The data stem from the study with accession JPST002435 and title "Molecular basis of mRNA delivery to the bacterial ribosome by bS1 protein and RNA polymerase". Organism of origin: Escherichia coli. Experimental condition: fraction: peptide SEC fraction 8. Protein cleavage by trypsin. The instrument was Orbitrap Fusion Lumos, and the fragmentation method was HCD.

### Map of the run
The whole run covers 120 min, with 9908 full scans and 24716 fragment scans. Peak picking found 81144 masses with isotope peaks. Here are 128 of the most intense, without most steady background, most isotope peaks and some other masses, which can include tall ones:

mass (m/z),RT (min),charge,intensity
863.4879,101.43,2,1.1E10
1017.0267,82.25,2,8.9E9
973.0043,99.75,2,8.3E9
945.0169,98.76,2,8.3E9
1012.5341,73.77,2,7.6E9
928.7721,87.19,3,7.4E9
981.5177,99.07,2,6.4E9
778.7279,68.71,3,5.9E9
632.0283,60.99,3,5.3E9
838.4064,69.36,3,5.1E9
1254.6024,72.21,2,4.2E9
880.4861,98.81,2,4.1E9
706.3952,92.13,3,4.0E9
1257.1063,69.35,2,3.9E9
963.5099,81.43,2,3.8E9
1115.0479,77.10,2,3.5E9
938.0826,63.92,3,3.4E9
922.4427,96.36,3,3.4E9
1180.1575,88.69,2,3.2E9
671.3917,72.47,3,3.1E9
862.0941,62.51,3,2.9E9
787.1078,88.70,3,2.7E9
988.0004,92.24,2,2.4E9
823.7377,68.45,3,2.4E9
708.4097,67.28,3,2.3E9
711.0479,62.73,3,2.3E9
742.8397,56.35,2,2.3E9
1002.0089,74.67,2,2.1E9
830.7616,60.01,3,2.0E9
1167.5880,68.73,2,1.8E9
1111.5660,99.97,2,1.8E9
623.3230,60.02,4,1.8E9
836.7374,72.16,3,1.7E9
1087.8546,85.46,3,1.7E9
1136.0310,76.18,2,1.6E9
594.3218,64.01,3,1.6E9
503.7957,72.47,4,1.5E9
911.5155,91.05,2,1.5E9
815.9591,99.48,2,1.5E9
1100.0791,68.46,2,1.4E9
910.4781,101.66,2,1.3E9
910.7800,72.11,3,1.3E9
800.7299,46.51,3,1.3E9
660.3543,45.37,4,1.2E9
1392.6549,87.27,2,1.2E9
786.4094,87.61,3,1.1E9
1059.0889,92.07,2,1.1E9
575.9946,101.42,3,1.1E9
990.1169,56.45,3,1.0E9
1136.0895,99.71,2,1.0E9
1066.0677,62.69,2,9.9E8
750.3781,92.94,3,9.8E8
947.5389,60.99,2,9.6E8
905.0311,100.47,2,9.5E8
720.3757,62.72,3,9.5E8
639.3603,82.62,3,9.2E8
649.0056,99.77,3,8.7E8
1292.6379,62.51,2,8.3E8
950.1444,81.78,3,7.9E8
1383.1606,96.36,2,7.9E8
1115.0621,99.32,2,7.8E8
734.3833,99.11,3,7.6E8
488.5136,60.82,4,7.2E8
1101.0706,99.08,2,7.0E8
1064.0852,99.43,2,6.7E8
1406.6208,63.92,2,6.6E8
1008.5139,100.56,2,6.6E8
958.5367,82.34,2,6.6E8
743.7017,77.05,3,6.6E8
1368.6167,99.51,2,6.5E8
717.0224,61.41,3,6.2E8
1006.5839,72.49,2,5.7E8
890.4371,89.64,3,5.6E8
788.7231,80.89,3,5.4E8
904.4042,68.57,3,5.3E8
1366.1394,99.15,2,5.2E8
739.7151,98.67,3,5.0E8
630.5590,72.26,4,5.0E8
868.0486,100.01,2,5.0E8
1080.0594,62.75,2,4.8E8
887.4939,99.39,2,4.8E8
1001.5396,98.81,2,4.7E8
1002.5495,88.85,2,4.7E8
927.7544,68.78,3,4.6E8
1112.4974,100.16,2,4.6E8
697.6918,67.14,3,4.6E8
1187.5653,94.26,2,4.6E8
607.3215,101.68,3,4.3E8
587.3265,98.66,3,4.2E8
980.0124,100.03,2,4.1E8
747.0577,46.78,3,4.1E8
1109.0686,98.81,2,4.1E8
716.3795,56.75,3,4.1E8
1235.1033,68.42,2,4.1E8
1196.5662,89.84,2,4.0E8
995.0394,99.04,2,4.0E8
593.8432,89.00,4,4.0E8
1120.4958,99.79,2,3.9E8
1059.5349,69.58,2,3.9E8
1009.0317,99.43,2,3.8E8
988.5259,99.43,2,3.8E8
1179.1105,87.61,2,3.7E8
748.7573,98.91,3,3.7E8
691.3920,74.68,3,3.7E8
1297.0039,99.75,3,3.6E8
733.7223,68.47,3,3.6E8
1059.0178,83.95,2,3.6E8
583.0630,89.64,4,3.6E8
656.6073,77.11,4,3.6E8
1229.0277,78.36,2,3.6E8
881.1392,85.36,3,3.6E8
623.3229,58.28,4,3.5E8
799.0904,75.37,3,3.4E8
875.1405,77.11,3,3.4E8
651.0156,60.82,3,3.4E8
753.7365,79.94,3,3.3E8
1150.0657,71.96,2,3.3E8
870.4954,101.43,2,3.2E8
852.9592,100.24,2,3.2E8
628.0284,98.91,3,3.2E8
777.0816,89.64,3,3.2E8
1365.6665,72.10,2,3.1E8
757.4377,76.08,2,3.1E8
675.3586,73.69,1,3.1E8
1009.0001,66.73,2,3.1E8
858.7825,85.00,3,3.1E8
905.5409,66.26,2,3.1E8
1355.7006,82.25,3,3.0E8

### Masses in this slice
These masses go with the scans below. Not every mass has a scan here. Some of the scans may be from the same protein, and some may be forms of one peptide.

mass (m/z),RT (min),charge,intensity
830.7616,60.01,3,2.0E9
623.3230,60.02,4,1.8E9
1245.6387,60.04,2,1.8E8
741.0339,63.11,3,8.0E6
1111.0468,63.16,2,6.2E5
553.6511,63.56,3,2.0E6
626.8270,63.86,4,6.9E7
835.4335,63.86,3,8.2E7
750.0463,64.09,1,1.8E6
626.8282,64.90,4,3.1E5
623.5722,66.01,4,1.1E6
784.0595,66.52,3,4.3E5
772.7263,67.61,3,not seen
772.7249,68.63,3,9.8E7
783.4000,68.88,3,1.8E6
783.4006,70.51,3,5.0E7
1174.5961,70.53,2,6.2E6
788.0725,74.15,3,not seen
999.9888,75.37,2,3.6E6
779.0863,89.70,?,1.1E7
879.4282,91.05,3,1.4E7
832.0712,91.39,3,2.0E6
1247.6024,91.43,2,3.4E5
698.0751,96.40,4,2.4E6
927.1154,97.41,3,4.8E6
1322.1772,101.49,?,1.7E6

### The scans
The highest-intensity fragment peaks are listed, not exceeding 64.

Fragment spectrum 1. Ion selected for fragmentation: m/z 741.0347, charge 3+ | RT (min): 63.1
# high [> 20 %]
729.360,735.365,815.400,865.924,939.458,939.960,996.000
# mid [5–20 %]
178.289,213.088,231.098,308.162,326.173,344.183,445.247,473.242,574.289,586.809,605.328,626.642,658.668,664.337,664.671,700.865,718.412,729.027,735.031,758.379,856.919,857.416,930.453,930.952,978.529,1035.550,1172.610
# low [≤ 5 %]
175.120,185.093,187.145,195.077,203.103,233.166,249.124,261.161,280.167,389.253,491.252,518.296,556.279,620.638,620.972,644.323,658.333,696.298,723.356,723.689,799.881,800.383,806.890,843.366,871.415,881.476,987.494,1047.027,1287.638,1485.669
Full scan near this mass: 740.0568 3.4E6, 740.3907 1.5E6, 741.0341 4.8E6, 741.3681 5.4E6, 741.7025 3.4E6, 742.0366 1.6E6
Labelled peaks:
175.120,y(1)
203.103,a(2)
213.088,b(2)-18
231.098,b(2)
233.166,internal LF-28
249.124,internal FT
261.161,internal LF
326.173,b(3)-18
344.183,b(3)
389.253,y(3)
473.242,b(4)-18
491.252,b(4)
518.296,y(4)
574.289,b(5)-18
586.809,y(10)^2
605.328,y(5)
626.642,y(16)^3
644.323,y(11)^2
664.337,y(17)^3
664.671,y(17)^3+i
700.865,y(12)^2
718.412,y(6)
735.031,precursor-18^3
735.365,precursor-17^3
758.379,y(13)^2
799.881,b(14)-18^2
800.383,b(14)-18^2+i
806.890,y(14)-17^2
815.400,y(14)^2
856.919,y(15)-18^2
857.416,y(15)-17^2
865.924,y(15)^2
881.476,y(7)
930.453,y(16)-18^2
930.952,y(16)-17^2
939.458,y(16)^2
939.960,y(16)^2+i
978.529,y(8)
987.494,y(17)-17^2
996.000,y(17)^2
1035.550,y(9)
1172.610,y(10)
1287.638,y(11)
1485.669,b(13)-18
Candidate: ETLFTNDLDHGPYISETLR (confidence 0.99)
Protein: DNA-directed RNA polymerase subunit beta (rpoB, P0A8V4)

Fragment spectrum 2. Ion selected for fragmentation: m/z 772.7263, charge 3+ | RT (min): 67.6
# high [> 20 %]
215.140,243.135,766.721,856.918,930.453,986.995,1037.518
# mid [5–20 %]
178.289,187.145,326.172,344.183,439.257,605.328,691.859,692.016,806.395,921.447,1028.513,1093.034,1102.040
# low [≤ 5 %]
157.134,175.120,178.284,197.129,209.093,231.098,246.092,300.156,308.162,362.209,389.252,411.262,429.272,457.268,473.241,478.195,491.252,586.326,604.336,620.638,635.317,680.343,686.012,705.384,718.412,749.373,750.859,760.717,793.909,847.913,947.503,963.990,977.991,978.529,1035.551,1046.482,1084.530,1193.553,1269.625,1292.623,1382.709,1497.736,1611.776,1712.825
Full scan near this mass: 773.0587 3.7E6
Against scan 1, the neutral mass is about 95.07 Da heavier. Shared peaks include that scan's y(1), y(3), y(5), y(6), y(8) and y(9). Moved by the same mass, divided by the ion's charge: scan 1's y(11) to 1382.709 (y(12) here), y(11)^2 to 691.859 (y(12)^2 here), y(16)^2 to 986.995 (y(17)^2 here).
Labelled peaks:
175.120,y(1)
215.140,a(2)
231.098,internal ET
243.135,b(2)
326.172,b(3)-18
344.183,b(3)
362.209,internal TLF
389.252,y(3)
429.272,a(4)
439.257,b(4)-18
457.268,b(4)
478.195,internal FTND
491.252,internal ETLF
586.326,b(5)-18
604.336,b(5)
605.328,y(5)
635.317,y(11)^2
691.859,y(12)^2
692.016,y(18)^3
705.384,b(6)
718.412,y(6)
749.373,y(13)^2
766.721,precursor-18^3
806.395,y(14)^2
847.913,b(15)-17^2
856.918,y(15)^2
921.447,y(16)-18^2
930.453,y(16)^2
977.991,y(17)-18^2
978.529,y(8)
986.995,y(17)^2
1028.513,y(18)-18^2
1035.551,y(9)
1037.518,y(18)^2
1093.034,y(19)-18^2
1102.040,y(19)^2
1269.625,y(11)
1382.709,y(12)
1497.736,y(13)
1611.776,y(14)
1712.825,y(15)
Candidate: IETLFTNDLD[-18.0106]HGPYISETLR (confidence 0.90)
Protein: DNA-directed RNA polymerase subunit beta (rpoB, P0A8V4)

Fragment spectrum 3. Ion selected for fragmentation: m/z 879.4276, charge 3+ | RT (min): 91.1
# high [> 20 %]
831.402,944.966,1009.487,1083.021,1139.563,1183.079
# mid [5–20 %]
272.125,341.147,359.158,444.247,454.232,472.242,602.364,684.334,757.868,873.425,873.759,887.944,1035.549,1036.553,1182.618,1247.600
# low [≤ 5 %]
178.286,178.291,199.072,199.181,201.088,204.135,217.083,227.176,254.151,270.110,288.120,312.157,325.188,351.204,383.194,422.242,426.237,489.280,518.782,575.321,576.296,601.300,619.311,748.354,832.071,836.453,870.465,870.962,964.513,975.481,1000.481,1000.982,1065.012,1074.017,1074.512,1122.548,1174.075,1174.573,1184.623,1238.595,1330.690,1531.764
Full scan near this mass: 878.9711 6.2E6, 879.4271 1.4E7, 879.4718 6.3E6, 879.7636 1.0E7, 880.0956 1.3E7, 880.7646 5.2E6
Labelled peaks:
199.072,internal ES-18
201.088,internal AE
217.083,internal ES
270.110,internal AES-18
272.125,b(3)
288.120,internal AES
341.147,b(4)-18
359.158,b(4)
444.247,a(5)
454.232,b(5)-18
472.242,b(5)
489.280,y(5)
518.782,y(9)^2
576.296,y(10)^2
601.300,b(6)-18
602.364,y(6)
619.311,b(6)
684.334,y(12)^2
748.354,b(7)
757.868,y(13)^2
831.402,y(14)^2
832.071,y(21)^3
873.425,precursor-18^3
873.759,precursor-17^3
887.944,y(15)^2
944.966,y(16)^2
975.481,b(9)
1000.481,y(17)-18^2
1000.982,y(17)-17^2
1009.487,y(17)^2
1036.553,y(9)
1074.017,y(18)-18^2
1074.512,b(18)^2
1083.021,y(18)^2
1122.548,b(10)
1139.563,y(19)^2
1174.075,y(20)-18^2
1174.573,y(20)-17^2
1183.079,y(20)^2
1238.595,y(21)-18^2
1247.600,y(21)^2
Candidate: AAESLFENLFFSEDRYDLSAVGR (confidence 0.99)
Protein: DNA-directed RNA polymerase subunit beta (rpoB, P0A8V4)

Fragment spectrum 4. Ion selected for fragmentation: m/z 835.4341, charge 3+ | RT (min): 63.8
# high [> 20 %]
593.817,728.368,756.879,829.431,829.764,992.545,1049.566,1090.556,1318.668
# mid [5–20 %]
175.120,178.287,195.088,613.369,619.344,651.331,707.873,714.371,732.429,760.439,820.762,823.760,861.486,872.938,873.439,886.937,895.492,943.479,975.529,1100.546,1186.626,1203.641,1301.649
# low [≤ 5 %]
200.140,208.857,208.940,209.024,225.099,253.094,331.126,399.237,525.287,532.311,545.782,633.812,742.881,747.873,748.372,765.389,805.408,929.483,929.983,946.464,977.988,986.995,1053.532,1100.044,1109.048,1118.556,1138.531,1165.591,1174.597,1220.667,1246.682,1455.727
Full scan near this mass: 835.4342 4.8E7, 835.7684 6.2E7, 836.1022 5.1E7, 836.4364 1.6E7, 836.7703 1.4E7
Labelled peaks:
175.120,y(1)
195.088,internal HG
225.099,internal DH-28
253.094,internal DH
331.126,internal TND
399.237,b(3)
525.287,y(9)^2
532.311,y(4)
545.782,b(9)^2
593.817,y(10)^2
613.369,b(5)
619.344,y(5)
651.331,y(11)^2
707.873,y(12)^2
728.368,b(12)^2
732.429,y(6)
747.873,b(13)-18^2
748.372,b(13)-17^2
756.879,b(13)^2
760.439,b(6)
765.389,y(13)^2
805.408,b(14)^2
829.431,precursor-18^3
829.764,precursor-17^3
861.486,b(7)
872.938,y(15)^2
873.439,y(15)^2+i
886.937,b(15)^2
895.492,y(7)
943.479,b(16)^2
946.464,y(16)^2
975.529,b(8)
977.988,b(17)-18^2
986.995,b(17)^2
992.545,y(8)
1049.566,y(9)
1053.532,y(18)^2
1090.556,b(9)
1100.044,b(19)-18^2
1100.546,b(19)-17^2
1109.048,b(19)^2
1165.591,b(20)^2
1174.597,y(20)^2
1186.626,y(10)
1203.641,b(10)
1301.649,y(11)
1318.668,b(11)
1455.727,b(12)
Candidate: RIETLFTNDLDHGPYISE[+14.0157]TLR (confidence 0.85)
Protein: DNA-directed RNA polymerase subunit beta (rpoB, P0A8V4)

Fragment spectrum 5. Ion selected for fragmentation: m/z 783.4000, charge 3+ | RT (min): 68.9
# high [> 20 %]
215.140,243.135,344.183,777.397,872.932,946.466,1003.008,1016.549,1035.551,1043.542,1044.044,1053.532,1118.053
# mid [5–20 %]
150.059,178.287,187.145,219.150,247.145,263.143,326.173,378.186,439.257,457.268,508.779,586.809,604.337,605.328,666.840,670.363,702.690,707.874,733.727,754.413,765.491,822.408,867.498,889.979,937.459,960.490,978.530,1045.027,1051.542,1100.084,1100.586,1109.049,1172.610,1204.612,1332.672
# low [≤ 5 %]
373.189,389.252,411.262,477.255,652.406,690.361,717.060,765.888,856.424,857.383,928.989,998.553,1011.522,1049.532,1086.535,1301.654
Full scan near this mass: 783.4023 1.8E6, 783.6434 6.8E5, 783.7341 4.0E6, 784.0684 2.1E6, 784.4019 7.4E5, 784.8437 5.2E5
Labelled peaks: none made
Candidate: unassigned

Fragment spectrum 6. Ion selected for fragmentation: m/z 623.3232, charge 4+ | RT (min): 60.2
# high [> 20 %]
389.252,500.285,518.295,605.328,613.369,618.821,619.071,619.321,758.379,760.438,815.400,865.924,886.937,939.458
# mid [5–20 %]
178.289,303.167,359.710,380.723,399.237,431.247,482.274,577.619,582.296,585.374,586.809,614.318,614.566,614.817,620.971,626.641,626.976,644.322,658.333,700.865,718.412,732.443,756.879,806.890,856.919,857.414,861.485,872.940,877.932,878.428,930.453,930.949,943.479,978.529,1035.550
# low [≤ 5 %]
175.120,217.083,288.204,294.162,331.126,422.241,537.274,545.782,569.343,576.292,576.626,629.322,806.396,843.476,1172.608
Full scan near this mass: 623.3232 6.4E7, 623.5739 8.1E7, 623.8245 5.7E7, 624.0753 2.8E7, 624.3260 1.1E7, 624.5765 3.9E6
Against scan 4, the neutral mass is about 14.02 Da lighter. Shared peaks include scan 4's b(5), b(6), b(7), b(9)^2, b(13)^2, b(15)^2, b(16)^2 and y(1). Moved by the same mass: scan 4's y(4) to 518.295, y(5) to 605.328, y(6) to 718.412, y(8) to 978.529, y(9) to 1035.550.
Labelled peaks:
175.120,y(1)
217.083,internal SE
288.204,y(2)
294.162,y(5)-18^2
303.167,y(5)^2
331.126,internal TND
359.710,y(6)^2
380.723,b(6)^2
389.252,y(3)
399.237,b(3)
422.241,b(7)-18^2
431.247,b(7)^2
482.274,b(4)-18
500.285,b(4)
518.295,y(4)
537.274,b(14)^3
545.782,b(9)^2
577.619,y(15)^3
585.374,a(5)
586.809,y(10)^2
605.328,y(5)
613.369,b(5)
618.821,precursor-18^4
619.071,precursor-17^4
619.321,precursor-17^4+i
626.641,y(16)^3
626.976,y(16)^3+i
629.322,b(16)^3
644.322,y(11)^2
658.333,b(17)^3
700.865,y(12)^2
718.412,y(6)
732.443,a(6)
756.879,b(13)^2
758.379,y(13)^2
760.438,b(6)
806.396,y(14)-18^2
806.890,y(14)-17^2
815.400,y(14)^2
843.476,b(7)-18
856.919,y(15)-18^2
857.414,y(15)-17^2
861.485,b(7)
865.924,y(15)^2
877.932,b(15)-18^2
878.428,b(15)-17^2
886.937,b(15)^2
930.453,y(16)-18^2
930.949,y(16)-17^2
939.458,y(16)^2
943.479,b(16)^2
978.529,y(8)
1035.550,y(9)
1172.608,y(10)
Candidate: RIETLFTNDLDHGPYISETLR (confidence 0.99)
Protein: DNA-directed RNA polymerase subunit beta (rpoB, P0A8V4)

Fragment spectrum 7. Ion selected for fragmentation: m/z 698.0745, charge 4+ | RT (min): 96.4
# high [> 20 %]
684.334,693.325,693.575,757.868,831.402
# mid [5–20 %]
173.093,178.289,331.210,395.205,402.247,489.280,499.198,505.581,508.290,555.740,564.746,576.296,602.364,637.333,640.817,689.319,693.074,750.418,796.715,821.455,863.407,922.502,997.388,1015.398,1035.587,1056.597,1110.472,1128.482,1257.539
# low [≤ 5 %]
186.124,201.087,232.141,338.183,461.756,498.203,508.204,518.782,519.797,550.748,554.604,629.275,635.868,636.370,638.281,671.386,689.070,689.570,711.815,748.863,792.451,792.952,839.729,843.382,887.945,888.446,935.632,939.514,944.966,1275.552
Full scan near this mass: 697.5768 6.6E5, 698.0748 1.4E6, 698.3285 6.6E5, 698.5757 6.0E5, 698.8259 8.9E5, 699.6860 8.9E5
Against scan 3, the neutral mass is about 153.01 Da heavier. Recurring here: that scan's y(6), y(9)^2, y(10)^2, y(12)^2, y(13)^2, y(14)^2, y(15)^2 and y(16)^2. Shifted by that mass: that scan's b(9) to 1128.482 (b(10) here), b(10) to 1275.552 (b(11) here).
Labelled peaks:
173.093,a(2)
201.087,b(2)
232.141,y(2)
331.210,y(3)
402.247,y(4)
489.280,y(5)
505.581,y(13)^3
518.782,y(9)^2
554.604,y(14)^3
576.296,y(10)^2
602.364,y(6)
640.817,y(11)^2
684.334,y(12)^2
693.575,precursor-18^4
748.863,y(13)-18^2
757.868,y(13)^2
831.402,y(14)^2
887.945,y(15)^2
888.446,y(15)^2+i
944.966,y(16)^2
997.388,b(9)-18
1015.398,b(9)
1110.472,b(10)-18
1128.482,b(10)
1257.539,b(11)-18
1275.552,b(11)
Candidate: EAAESLFENLFFSEDRYDLSAVGR with an aluminium ion in place of three protons (+23.958 Da) (unlocalised) (confidence 0.90)
Protein: DNA-directed RNA polymerase subunit beta (rpoB, P0A8V4)

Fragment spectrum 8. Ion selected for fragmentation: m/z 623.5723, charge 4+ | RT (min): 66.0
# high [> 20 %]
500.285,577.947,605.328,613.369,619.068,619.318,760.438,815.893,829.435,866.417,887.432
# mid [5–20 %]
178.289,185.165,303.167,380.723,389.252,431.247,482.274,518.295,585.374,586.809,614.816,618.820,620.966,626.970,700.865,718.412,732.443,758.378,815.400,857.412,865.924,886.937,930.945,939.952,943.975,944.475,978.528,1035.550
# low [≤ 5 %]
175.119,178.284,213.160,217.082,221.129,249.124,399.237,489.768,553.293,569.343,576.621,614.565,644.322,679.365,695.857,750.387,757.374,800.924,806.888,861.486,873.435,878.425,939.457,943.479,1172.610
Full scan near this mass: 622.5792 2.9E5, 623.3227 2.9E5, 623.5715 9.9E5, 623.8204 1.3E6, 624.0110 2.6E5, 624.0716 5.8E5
Relative to scan 6, this peptide measures about 1.00 Da heavier. Recurring here: scan 6's y(6), y(8), y(9), y(10), y(10)^2, y(11)^2, y(12)^2 and y(13)^2. Shifted by that mass, divided by the ion's charge: that scan's b(13)^2 to 757.374, b(15)^2 to 887.432, b(16)^2 to 943.975, y(14)^2 to 815.893, y(15)^2 to 866.417.
Labelled peaks:
175.119,y(1)
217.082,internal TN[+0.9840]
221.129,internal FT-28
249.124,internal FT
303.167,y(5)^2
380.723,b(6)^2
389.252,y(3)
399.237,b(3)
431.247,b(7)^2
482.274,b(4)-18
489.768,y(8)^2
500.285,b(4)
518.295,y(4)
577.947,y(15)^3
585.374,a(5)
586.809,y(10)^2
605.328,y(5)
613.369,b(5)
619.068,precursor-18^4
619.318,precursor-17^4
626.970,y(16)^3
644.322,y(11)^2
700.865,y(12)^2
718.412,y(6)
732.443,a(6)
757.374,b(13)^2
758.378,y(13)^2
760.438,b(6)
806.888,y(14)-18^2
815.893,y(14)^2
857.412,y(15)-18^2
861.486,b(7)
866.417,y(15)^2
878.425,b(15)-18^2
887.432,b(15)^2
930.945,y(16)-18^2
939.952,y(16)^2
943.975,b(16)^2
944.475,b(16)^2+i
978.528,y(8)
1035.550,y(9)
1172.610,y(10)
Candidate: RIETLFTN[+0.9840]DLDHGPYISETLR (confidence 0.75) / RIETLFTNDLDHGPYISETLR isolated at M+1 (confidence 0.20)
Either deamidation, or the instrument picked a heavier isotope.
Protein: DNA-directed RNA polymerase subunit beta (rpoB, P0A8V4)

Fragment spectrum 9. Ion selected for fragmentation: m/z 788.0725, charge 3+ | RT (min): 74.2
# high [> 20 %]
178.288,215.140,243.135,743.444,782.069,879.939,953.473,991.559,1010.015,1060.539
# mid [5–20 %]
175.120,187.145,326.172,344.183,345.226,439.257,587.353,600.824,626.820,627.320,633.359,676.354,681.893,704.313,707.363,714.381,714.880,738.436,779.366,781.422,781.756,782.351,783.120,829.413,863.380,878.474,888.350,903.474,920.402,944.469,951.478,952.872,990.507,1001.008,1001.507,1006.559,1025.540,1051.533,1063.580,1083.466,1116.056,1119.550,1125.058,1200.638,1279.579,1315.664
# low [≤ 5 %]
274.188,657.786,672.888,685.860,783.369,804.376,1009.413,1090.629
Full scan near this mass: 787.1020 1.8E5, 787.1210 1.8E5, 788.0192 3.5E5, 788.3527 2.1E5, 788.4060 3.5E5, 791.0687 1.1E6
Against scan 2, the neutral mass is about 46.04 Da heavier. Recurring here: that scan's b(2) and b(3). Shifted by that mass, divided by the ion's charge: scan 2's y(11) to 1315.664, y(12)^2 to 714.880, y(14)^2 to 829.413, y(15)^2 to 879.939, y(16)^2 to 953.473.
Labelled peaks:
215.140,a(2)
243.135,b(2)
326.172,b(3)-18
344.183,b(3)
439.257,b(4)-18
600.824,y(10)^2
633.359,y(5)
707.363,y(18)^3
714.880,y(12)^2
782.069,precursor-18^3
829.413,y(14)^2
879.939,y(15)^2
944.469,y(16)-18^2
953.473,y(16)^2
1001.008,y(17)-18^2
1001.507,y(17)-17^2
1006.559,y(8)
1010.015,y(17)^2
1051.533,y(18)-18^2
1060.539,y(18)^2
1063.580,y(9)
1116.056,y(19)-18^2
1125.058,y(19)^2
1200.638,y(10)
1315.664,y(11)
Candidate: IETLFTNDLDHGPYISE[+14.0157]TLR[+14.0157] (confidence 0.85)
Protein: DNA-directed RNA polymerase subunit beta (rpoB, P0A8V4)

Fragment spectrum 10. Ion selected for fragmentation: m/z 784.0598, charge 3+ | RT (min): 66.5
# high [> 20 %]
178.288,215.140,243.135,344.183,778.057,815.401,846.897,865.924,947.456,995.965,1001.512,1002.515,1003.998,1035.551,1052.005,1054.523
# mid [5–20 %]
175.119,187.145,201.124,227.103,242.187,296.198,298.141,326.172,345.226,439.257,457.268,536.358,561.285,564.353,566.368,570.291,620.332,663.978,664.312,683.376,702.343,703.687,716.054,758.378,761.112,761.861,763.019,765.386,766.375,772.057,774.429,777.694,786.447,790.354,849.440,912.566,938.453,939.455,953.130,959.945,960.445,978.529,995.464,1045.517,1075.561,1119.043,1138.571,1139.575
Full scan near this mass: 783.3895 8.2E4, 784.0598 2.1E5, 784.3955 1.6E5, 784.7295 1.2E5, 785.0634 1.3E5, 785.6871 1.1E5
Labelled peaks: none made
Candidate: no peptide assigned

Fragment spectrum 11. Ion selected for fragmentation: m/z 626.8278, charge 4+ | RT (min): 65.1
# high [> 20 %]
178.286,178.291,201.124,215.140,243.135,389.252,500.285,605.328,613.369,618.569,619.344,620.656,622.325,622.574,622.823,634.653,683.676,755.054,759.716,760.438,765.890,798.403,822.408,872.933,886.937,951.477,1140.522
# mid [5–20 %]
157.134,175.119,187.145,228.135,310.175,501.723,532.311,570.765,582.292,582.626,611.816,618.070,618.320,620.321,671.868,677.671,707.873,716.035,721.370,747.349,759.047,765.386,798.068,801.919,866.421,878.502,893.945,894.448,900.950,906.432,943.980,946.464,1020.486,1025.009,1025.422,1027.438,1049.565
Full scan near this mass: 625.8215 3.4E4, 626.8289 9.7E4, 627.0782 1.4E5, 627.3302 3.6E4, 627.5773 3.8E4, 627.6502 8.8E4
The same neutral mass as scan 4, at another charge. Shared peaks include scan 4's y(1), y(4), y(5), y(9), y(12)^2, y(13)^2, y(15)^2 and y(16)^2.
Labelled peaks:
175.119,y(1)
310.175,y(5)^2
389.252,y(3)
500.285,b(4)
532.311,y(4)
582.292,y(15)^3
582.626,y(15)^3+i
613.369,b(5)
619.344,y(5)
622.325,precursor-18^4
622.574,precursor-17^4
622.823,precursor-17^4+i
707.873,y(12)^2
760.438,b(6)
765.386,y(13)^2
765.890,y(13)^2+i
822.408,y(14)^2
872.933,y(15)^2
886.937,b(15)^2
946.464,y(16)^2
1049.565,y(9)
Candidate: RIETLFTNDLDHGPYISE[+14.0157]TLR (confidence 0.90)
Protein: DNA-directed RNA polymerase subunit beta (rpoB, P0A8V4)

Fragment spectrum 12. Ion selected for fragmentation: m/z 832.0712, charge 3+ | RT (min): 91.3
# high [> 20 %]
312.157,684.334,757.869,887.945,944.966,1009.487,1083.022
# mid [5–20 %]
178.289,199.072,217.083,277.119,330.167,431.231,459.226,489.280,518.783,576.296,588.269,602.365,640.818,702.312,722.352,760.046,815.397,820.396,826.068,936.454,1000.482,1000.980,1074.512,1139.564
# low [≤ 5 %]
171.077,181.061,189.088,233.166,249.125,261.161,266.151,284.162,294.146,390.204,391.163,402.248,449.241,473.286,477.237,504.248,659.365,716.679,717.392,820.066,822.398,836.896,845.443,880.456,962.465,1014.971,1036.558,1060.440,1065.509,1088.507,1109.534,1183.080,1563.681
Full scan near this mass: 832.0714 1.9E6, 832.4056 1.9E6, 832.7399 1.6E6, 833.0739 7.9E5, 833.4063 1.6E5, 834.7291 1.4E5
Compared with scan 3, the neutral mass is about 142.07 Da lighter. The peaks in common include scan 3's y(12)^2, y(13)^2, y(15)^2, y(16)^2, y(17)^2, y(18)^2, y(19)^2 and y(20)^2. Moved by the same mass: that scan's b(4) to 217.083 (b(2) here), b(5) to 330.167 (b(3) here), b(6) to 477.237 (b(4) here).
Labelled peaks:
189.088,a(2)
199.072,b(2)-18
217.083,b(2)
233.166,internal LF-28
249.125,internal FE-28
261.161,internal LF
277.119,internal FE
312.157,b(3)-18
330.167,b(3)
390.204,internal LFE
391.163,internal FEN
402.248,y(4)
449.241,a(4)
459.226,b(4)-18
477.237,b(4)
489.280,y(5)
504.248,internal LFEN
518.783,y(9)^2
576.296,y(10)^2
588.269,b(5)-18
602.365,y(6)
640.818,y(11)^2
684.334,y(12)^2
702.312,b(6)-18
717.392,y(7)
722.352,y(18)^3
757.869,y(13)^2
760.046,y(19)^3
815.397,b(7)-18
822.398,y(14)-18^2
826.068,precursor-18^3
880.456,y(8)
887.945,y(15)^2
936.454,y(16)-17^2
944.966,y(16)^2
962.465,b(8)-18
1000.482,y(17)-18^2
1000.980,y(17)-17^2
1009.487,y(17)^2
1036.558,y(9)
1074.512,y(18)-17^2
1083.022,y(18)^2
1109.534,b(9)-18
1139.564,y(19)^2
1183.080,y(20)^2
Candidate: ESLFENLFFSEDRYDLSAVGR (confidence 0.99)
Protein: DNA-directed RNA polymerase subunit beta (rpoB, P0A8V4)

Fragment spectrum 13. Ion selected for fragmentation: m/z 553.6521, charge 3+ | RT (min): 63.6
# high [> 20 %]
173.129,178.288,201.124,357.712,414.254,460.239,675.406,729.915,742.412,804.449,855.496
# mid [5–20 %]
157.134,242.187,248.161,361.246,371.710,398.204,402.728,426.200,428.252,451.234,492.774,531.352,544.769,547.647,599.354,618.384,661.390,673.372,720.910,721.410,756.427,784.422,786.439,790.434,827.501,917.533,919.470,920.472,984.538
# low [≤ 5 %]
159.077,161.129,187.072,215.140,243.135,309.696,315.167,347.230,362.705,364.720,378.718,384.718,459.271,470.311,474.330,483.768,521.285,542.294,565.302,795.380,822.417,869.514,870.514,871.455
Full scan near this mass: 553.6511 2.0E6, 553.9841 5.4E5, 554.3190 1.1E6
Labelled peaks: none made
Candidate: no reliable match

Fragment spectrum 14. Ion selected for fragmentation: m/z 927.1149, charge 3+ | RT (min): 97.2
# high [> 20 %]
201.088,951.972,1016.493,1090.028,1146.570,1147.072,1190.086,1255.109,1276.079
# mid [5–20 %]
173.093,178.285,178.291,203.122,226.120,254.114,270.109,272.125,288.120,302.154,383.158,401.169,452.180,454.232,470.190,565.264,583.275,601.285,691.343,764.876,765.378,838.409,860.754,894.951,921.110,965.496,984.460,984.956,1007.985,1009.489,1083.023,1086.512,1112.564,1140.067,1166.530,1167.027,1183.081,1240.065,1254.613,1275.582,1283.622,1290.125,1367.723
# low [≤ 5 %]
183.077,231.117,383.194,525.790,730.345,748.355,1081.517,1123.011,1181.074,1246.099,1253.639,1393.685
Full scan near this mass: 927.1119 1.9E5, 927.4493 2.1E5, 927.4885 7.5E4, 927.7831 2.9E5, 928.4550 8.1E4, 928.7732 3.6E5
Labelled peaks:
173.093,a(2)
183.077,b(2)-18
201.088,b(2)
254.114,b(3)-18
270.109,internal AES-18
272.125,b(3)
288.120,internal AES
383.158,b(4)-18
401.169,b(4)
470.190,b(5)-18
525.790,y(9)^2
583.275,b(6)-18
601.285,b(6)
691.343,y(12)^2
730.345,b(7)-18
748.355,b(7)
764.876,y(13)^2
765.378,y(13)^2+i
838.409,y(14)^2
894.951,y(15)^2
921.110,precursor-18^3
951.972,y(16)^2
1007.985,y(17)-17^2
1016.493,y(17)^2
1081.517,y(18)-17^2
1086.512,b(10)-18
1090.028,y(18)^2
1146.570,y(19)^2
1147.072,y(19)^2+i
1181.074,y(20)-18^2
1190.086,y(20)^2
1246.099,y(21)-17^2
1254.613,y(21)^2
1255.109,y(21)^2+i
1290.125,y(22)^2
Candidate: EAAESLFENLFFSEDR[+14.0157]YDLSAVGR (confidence 0.35) / EAAESLFENLFFSEDRYD[+14.0157]LSAVGR (confidence 0.30) / EAAESLFENLFFSE[+14.0157]DRYDLSAVGR (confidence 0.10)
Too few site-determining ions to place the modification firmly.
Protein: DNA-directed RNA polymerase subunit beta (rpoB, P0A8V4), if the peptide is right

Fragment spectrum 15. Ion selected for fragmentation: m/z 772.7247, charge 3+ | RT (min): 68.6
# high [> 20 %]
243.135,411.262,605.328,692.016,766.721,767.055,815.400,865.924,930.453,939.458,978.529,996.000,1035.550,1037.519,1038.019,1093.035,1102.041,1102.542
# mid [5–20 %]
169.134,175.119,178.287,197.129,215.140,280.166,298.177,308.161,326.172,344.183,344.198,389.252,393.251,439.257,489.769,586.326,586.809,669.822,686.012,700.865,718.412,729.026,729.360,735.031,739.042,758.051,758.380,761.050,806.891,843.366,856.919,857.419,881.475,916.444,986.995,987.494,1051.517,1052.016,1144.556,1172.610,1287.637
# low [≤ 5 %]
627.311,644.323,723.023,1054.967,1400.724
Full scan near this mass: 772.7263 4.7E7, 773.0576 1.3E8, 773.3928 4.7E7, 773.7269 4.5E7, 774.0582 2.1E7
The same precursor as scan 2. A modification may sit on another residue here, which would move the fragments between the two sites. Shared peaks include scan 2's y(3), y(5), y(6), y(8), y(9), y(18)^2, y(18)^3 and y(19)^2.
Labelled peaks:
169.134,internal T[-18.0106]L-28
175.119,y(1)
197.129,internal T[-18.0106]L
215.140,a(2)
243.135,b(2)
298.177,a(3)
308.161,b(3)-18
326.172,b(3)
344.183,internal ETL
344.198,internal T[-18.0106]LF
389.252,y(3)
411.262,a(4)
439.257,b(4)
489.769,y(8)^2
586.326,b(5)
586.809,y(10)^2
605.328,y(5)
644.323,y(11)^2
669.822,b(12)^2
692.016,y(18)^3
700.865,y(12)^2
718.412,y(6)
735.031,y(19)^3
758.380,y(13)^2
766.721,precursor-18^3
767.055,precursor-17^3
806.891,y(14)-17^2
815.400,y(14)^2
856.919,y(15)-18^2
857.419,y(15)-17^2
865.924,y(15)^2
881.475,y(7)
916.444,b(8)
930.453,y(16)-18^2
939.458,y(16)^2
978.529,y(8)
986.995,y(17)-18^2
987.494,y(17)-17^2
996.000,y(17)^2
1035.550,y(9)
1037.519,y(18)^2
1038.019,y(18)^2+i
1093.035,y(19)-18^2
1102.041,y(19)^2
1102.542,y(19)^2+i
1144.556,b(10)
1172.610,y(10)
1287.637,y(11)
1400.724,y(12)
Candidate: IET[-18.0106]LFTNDLDHGPYISETLR (confidence 0.80) / IETLFT[-18.0106]NDLDHGPYISETLR (confidence 0.10)
Too few site-determining ions to place the modification firmly.
Protein: DNA-directed RNA polymerase subunit beta (rpoB, P0A8V4)

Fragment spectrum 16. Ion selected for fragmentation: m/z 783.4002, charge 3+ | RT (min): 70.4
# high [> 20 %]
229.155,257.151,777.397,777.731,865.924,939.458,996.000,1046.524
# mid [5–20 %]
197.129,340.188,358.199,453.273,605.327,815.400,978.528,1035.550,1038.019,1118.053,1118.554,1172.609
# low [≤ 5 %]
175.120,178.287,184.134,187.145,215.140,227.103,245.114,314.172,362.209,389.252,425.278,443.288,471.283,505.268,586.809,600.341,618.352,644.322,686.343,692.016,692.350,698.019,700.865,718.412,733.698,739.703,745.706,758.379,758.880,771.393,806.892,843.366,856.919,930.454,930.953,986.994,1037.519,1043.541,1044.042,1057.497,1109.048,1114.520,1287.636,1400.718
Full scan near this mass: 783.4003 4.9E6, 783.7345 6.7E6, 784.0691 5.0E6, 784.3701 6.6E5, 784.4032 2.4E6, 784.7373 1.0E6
Compared with scan 2, this peptide measures about 32.02 Da heavier. Recurring here: scan 2's y(1), y(3), y(5), y(6), y(8) and y(9). Shifted by that mass, divided by the ion's charge: scan 2's y(19)^2 to 1118.053.
Labelled peaks:
175.120,y(1)
187.145,internal TL-28
197.129,internal TL-18
215.140,internal TL
227.103,internal E[+14.0157]T-18
229.155,a(2)
245.114,internal E[+14.0157]T
257.151,b(2)
340.188,b(3)-18
358.199,b(3)
362.209,internal TLF
389.252,y(3)
443.288,a(4)
453.273,b(4)-18
471.283,b(4)
505.268,internal E[+14.0157]TLF
586.809,y(10)^2
600.341,b(5)-18
605.327,y(5)
618.352,b(5)
644.322,y(11)^2
692.350,y(12)-17^2
698.019,y(18)^3
700.865,y(12)^2
718.412,y(6)
745.706,y(19)^3
758.379,y(13)^2
758.880,y(13)^2+i
777.397,precursor-18^3
777.731,precursor-17^3
806.892,b(14)-18^2
815.400,y(14)^2
856.919,y(15)-18^2
865.924,y(15)^2
930.454,b(8)-18
930.953,y(16)-17^2
939.458,y(16)^2
978.528,y(8)
986.994,y(17)-18^2
996.000,y(17)^2
1035.550,y(9)
1037.519,y(18)-18^2
1038.019,y(18)-17^2
1043.541,b(9)-18
1046.524,y(18)^2
1109.048,y(19)-18^2
1118.053,y(19)^2
1118.554,y(19)^2+i
1172.609,y(10)
1287.636,y(11)
1400.718,y(12)
Candidate: IE[+14.0157]TLFTNDLDHGPYISETLR (confidence 0.90)
Protein: DNA-directed RNA polymerase subunit beta (rpoB, P0A8V4)

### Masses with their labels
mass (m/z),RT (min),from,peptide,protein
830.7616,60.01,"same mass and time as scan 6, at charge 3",RIETLFTNDLDHGPYISETLR,rpoB
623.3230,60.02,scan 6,RIETLFTNDLDHGPYISETLR,rpoB
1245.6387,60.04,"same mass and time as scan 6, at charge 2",RIETLFTNDLDHGPYISETLR,rpoB
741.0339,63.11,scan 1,ETLFTNDLDHGPYISETLR,rpoB
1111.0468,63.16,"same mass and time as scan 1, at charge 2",ETLFTNDLDHGPYISETLR,rpoB
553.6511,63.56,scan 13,unassigned,-
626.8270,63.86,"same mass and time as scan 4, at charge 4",RIETLFTNDLDHGPYISE[+14.0157]TLR,rpoB
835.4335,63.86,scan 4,RIETLFTNDLDHGPYISE[+14.0157]TLR,rpoB
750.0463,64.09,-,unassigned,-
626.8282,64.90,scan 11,RIETLFTNDLDHGPYISE[+14.0157]TLR,rpoB
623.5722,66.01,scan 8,RIETLFTN[+0.9840]DLDHGPYISETLR (uncertain),rpoB
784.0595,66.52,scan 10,unassigned,-
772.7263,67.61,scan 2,IETLFTNDLD[-18.0106]HGPYISETLR,rpoB
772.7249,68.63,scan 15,IET[-18.0106]LFTNDLDHGPYISETLR (site uncertain),rpoB
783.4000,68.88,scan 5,unassigned,-
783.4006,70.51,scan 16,IE[+14.0157]TLFTNDLDHGPYISETLR,rpoB
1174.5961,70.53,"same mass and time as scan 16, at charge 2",IE[+14.0157]TLFTNDLDHGPYISETLR,rpoB
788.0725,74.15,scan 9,IETLFTNDLDHGPYISE[+14.0157]TLR[+14.0157],rpoB
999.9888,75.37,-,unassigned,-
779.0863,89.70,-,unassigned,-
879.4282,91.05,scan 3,AAESLFENLFFSEDRYDLSAVGR,rpoB
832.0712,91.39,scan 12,ESLFENLFFSEDRYDLSAVGR,rpoB
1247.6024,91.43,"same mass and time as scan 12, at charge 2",ESLFENLFFSEDRYDLSAVGR,rpoB
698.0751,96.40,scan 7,EAAESLFENLFFSEDRYDLSAVGR with an aluminium ion in place of three protons (+23.958 Da) (unlocalised),rpoB
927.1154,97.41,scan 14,EAAESLFENLFFSEDR[+14.0157]YDLSAVGR (only a guess),"rpoB, if the peptide is right"
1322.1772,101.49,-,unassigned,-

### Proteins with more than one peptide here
- Scans 1, 2, 3, 4, 6, 7, 8, 9, 11, 12, 15 and 16: 6 peptides of DNA-directed RNA polymerase subunit beta (rpoB, P0A8V4). These scans cover residues 332-352 and 379-402 of its 1342 residues. Scan 14 may belong here too.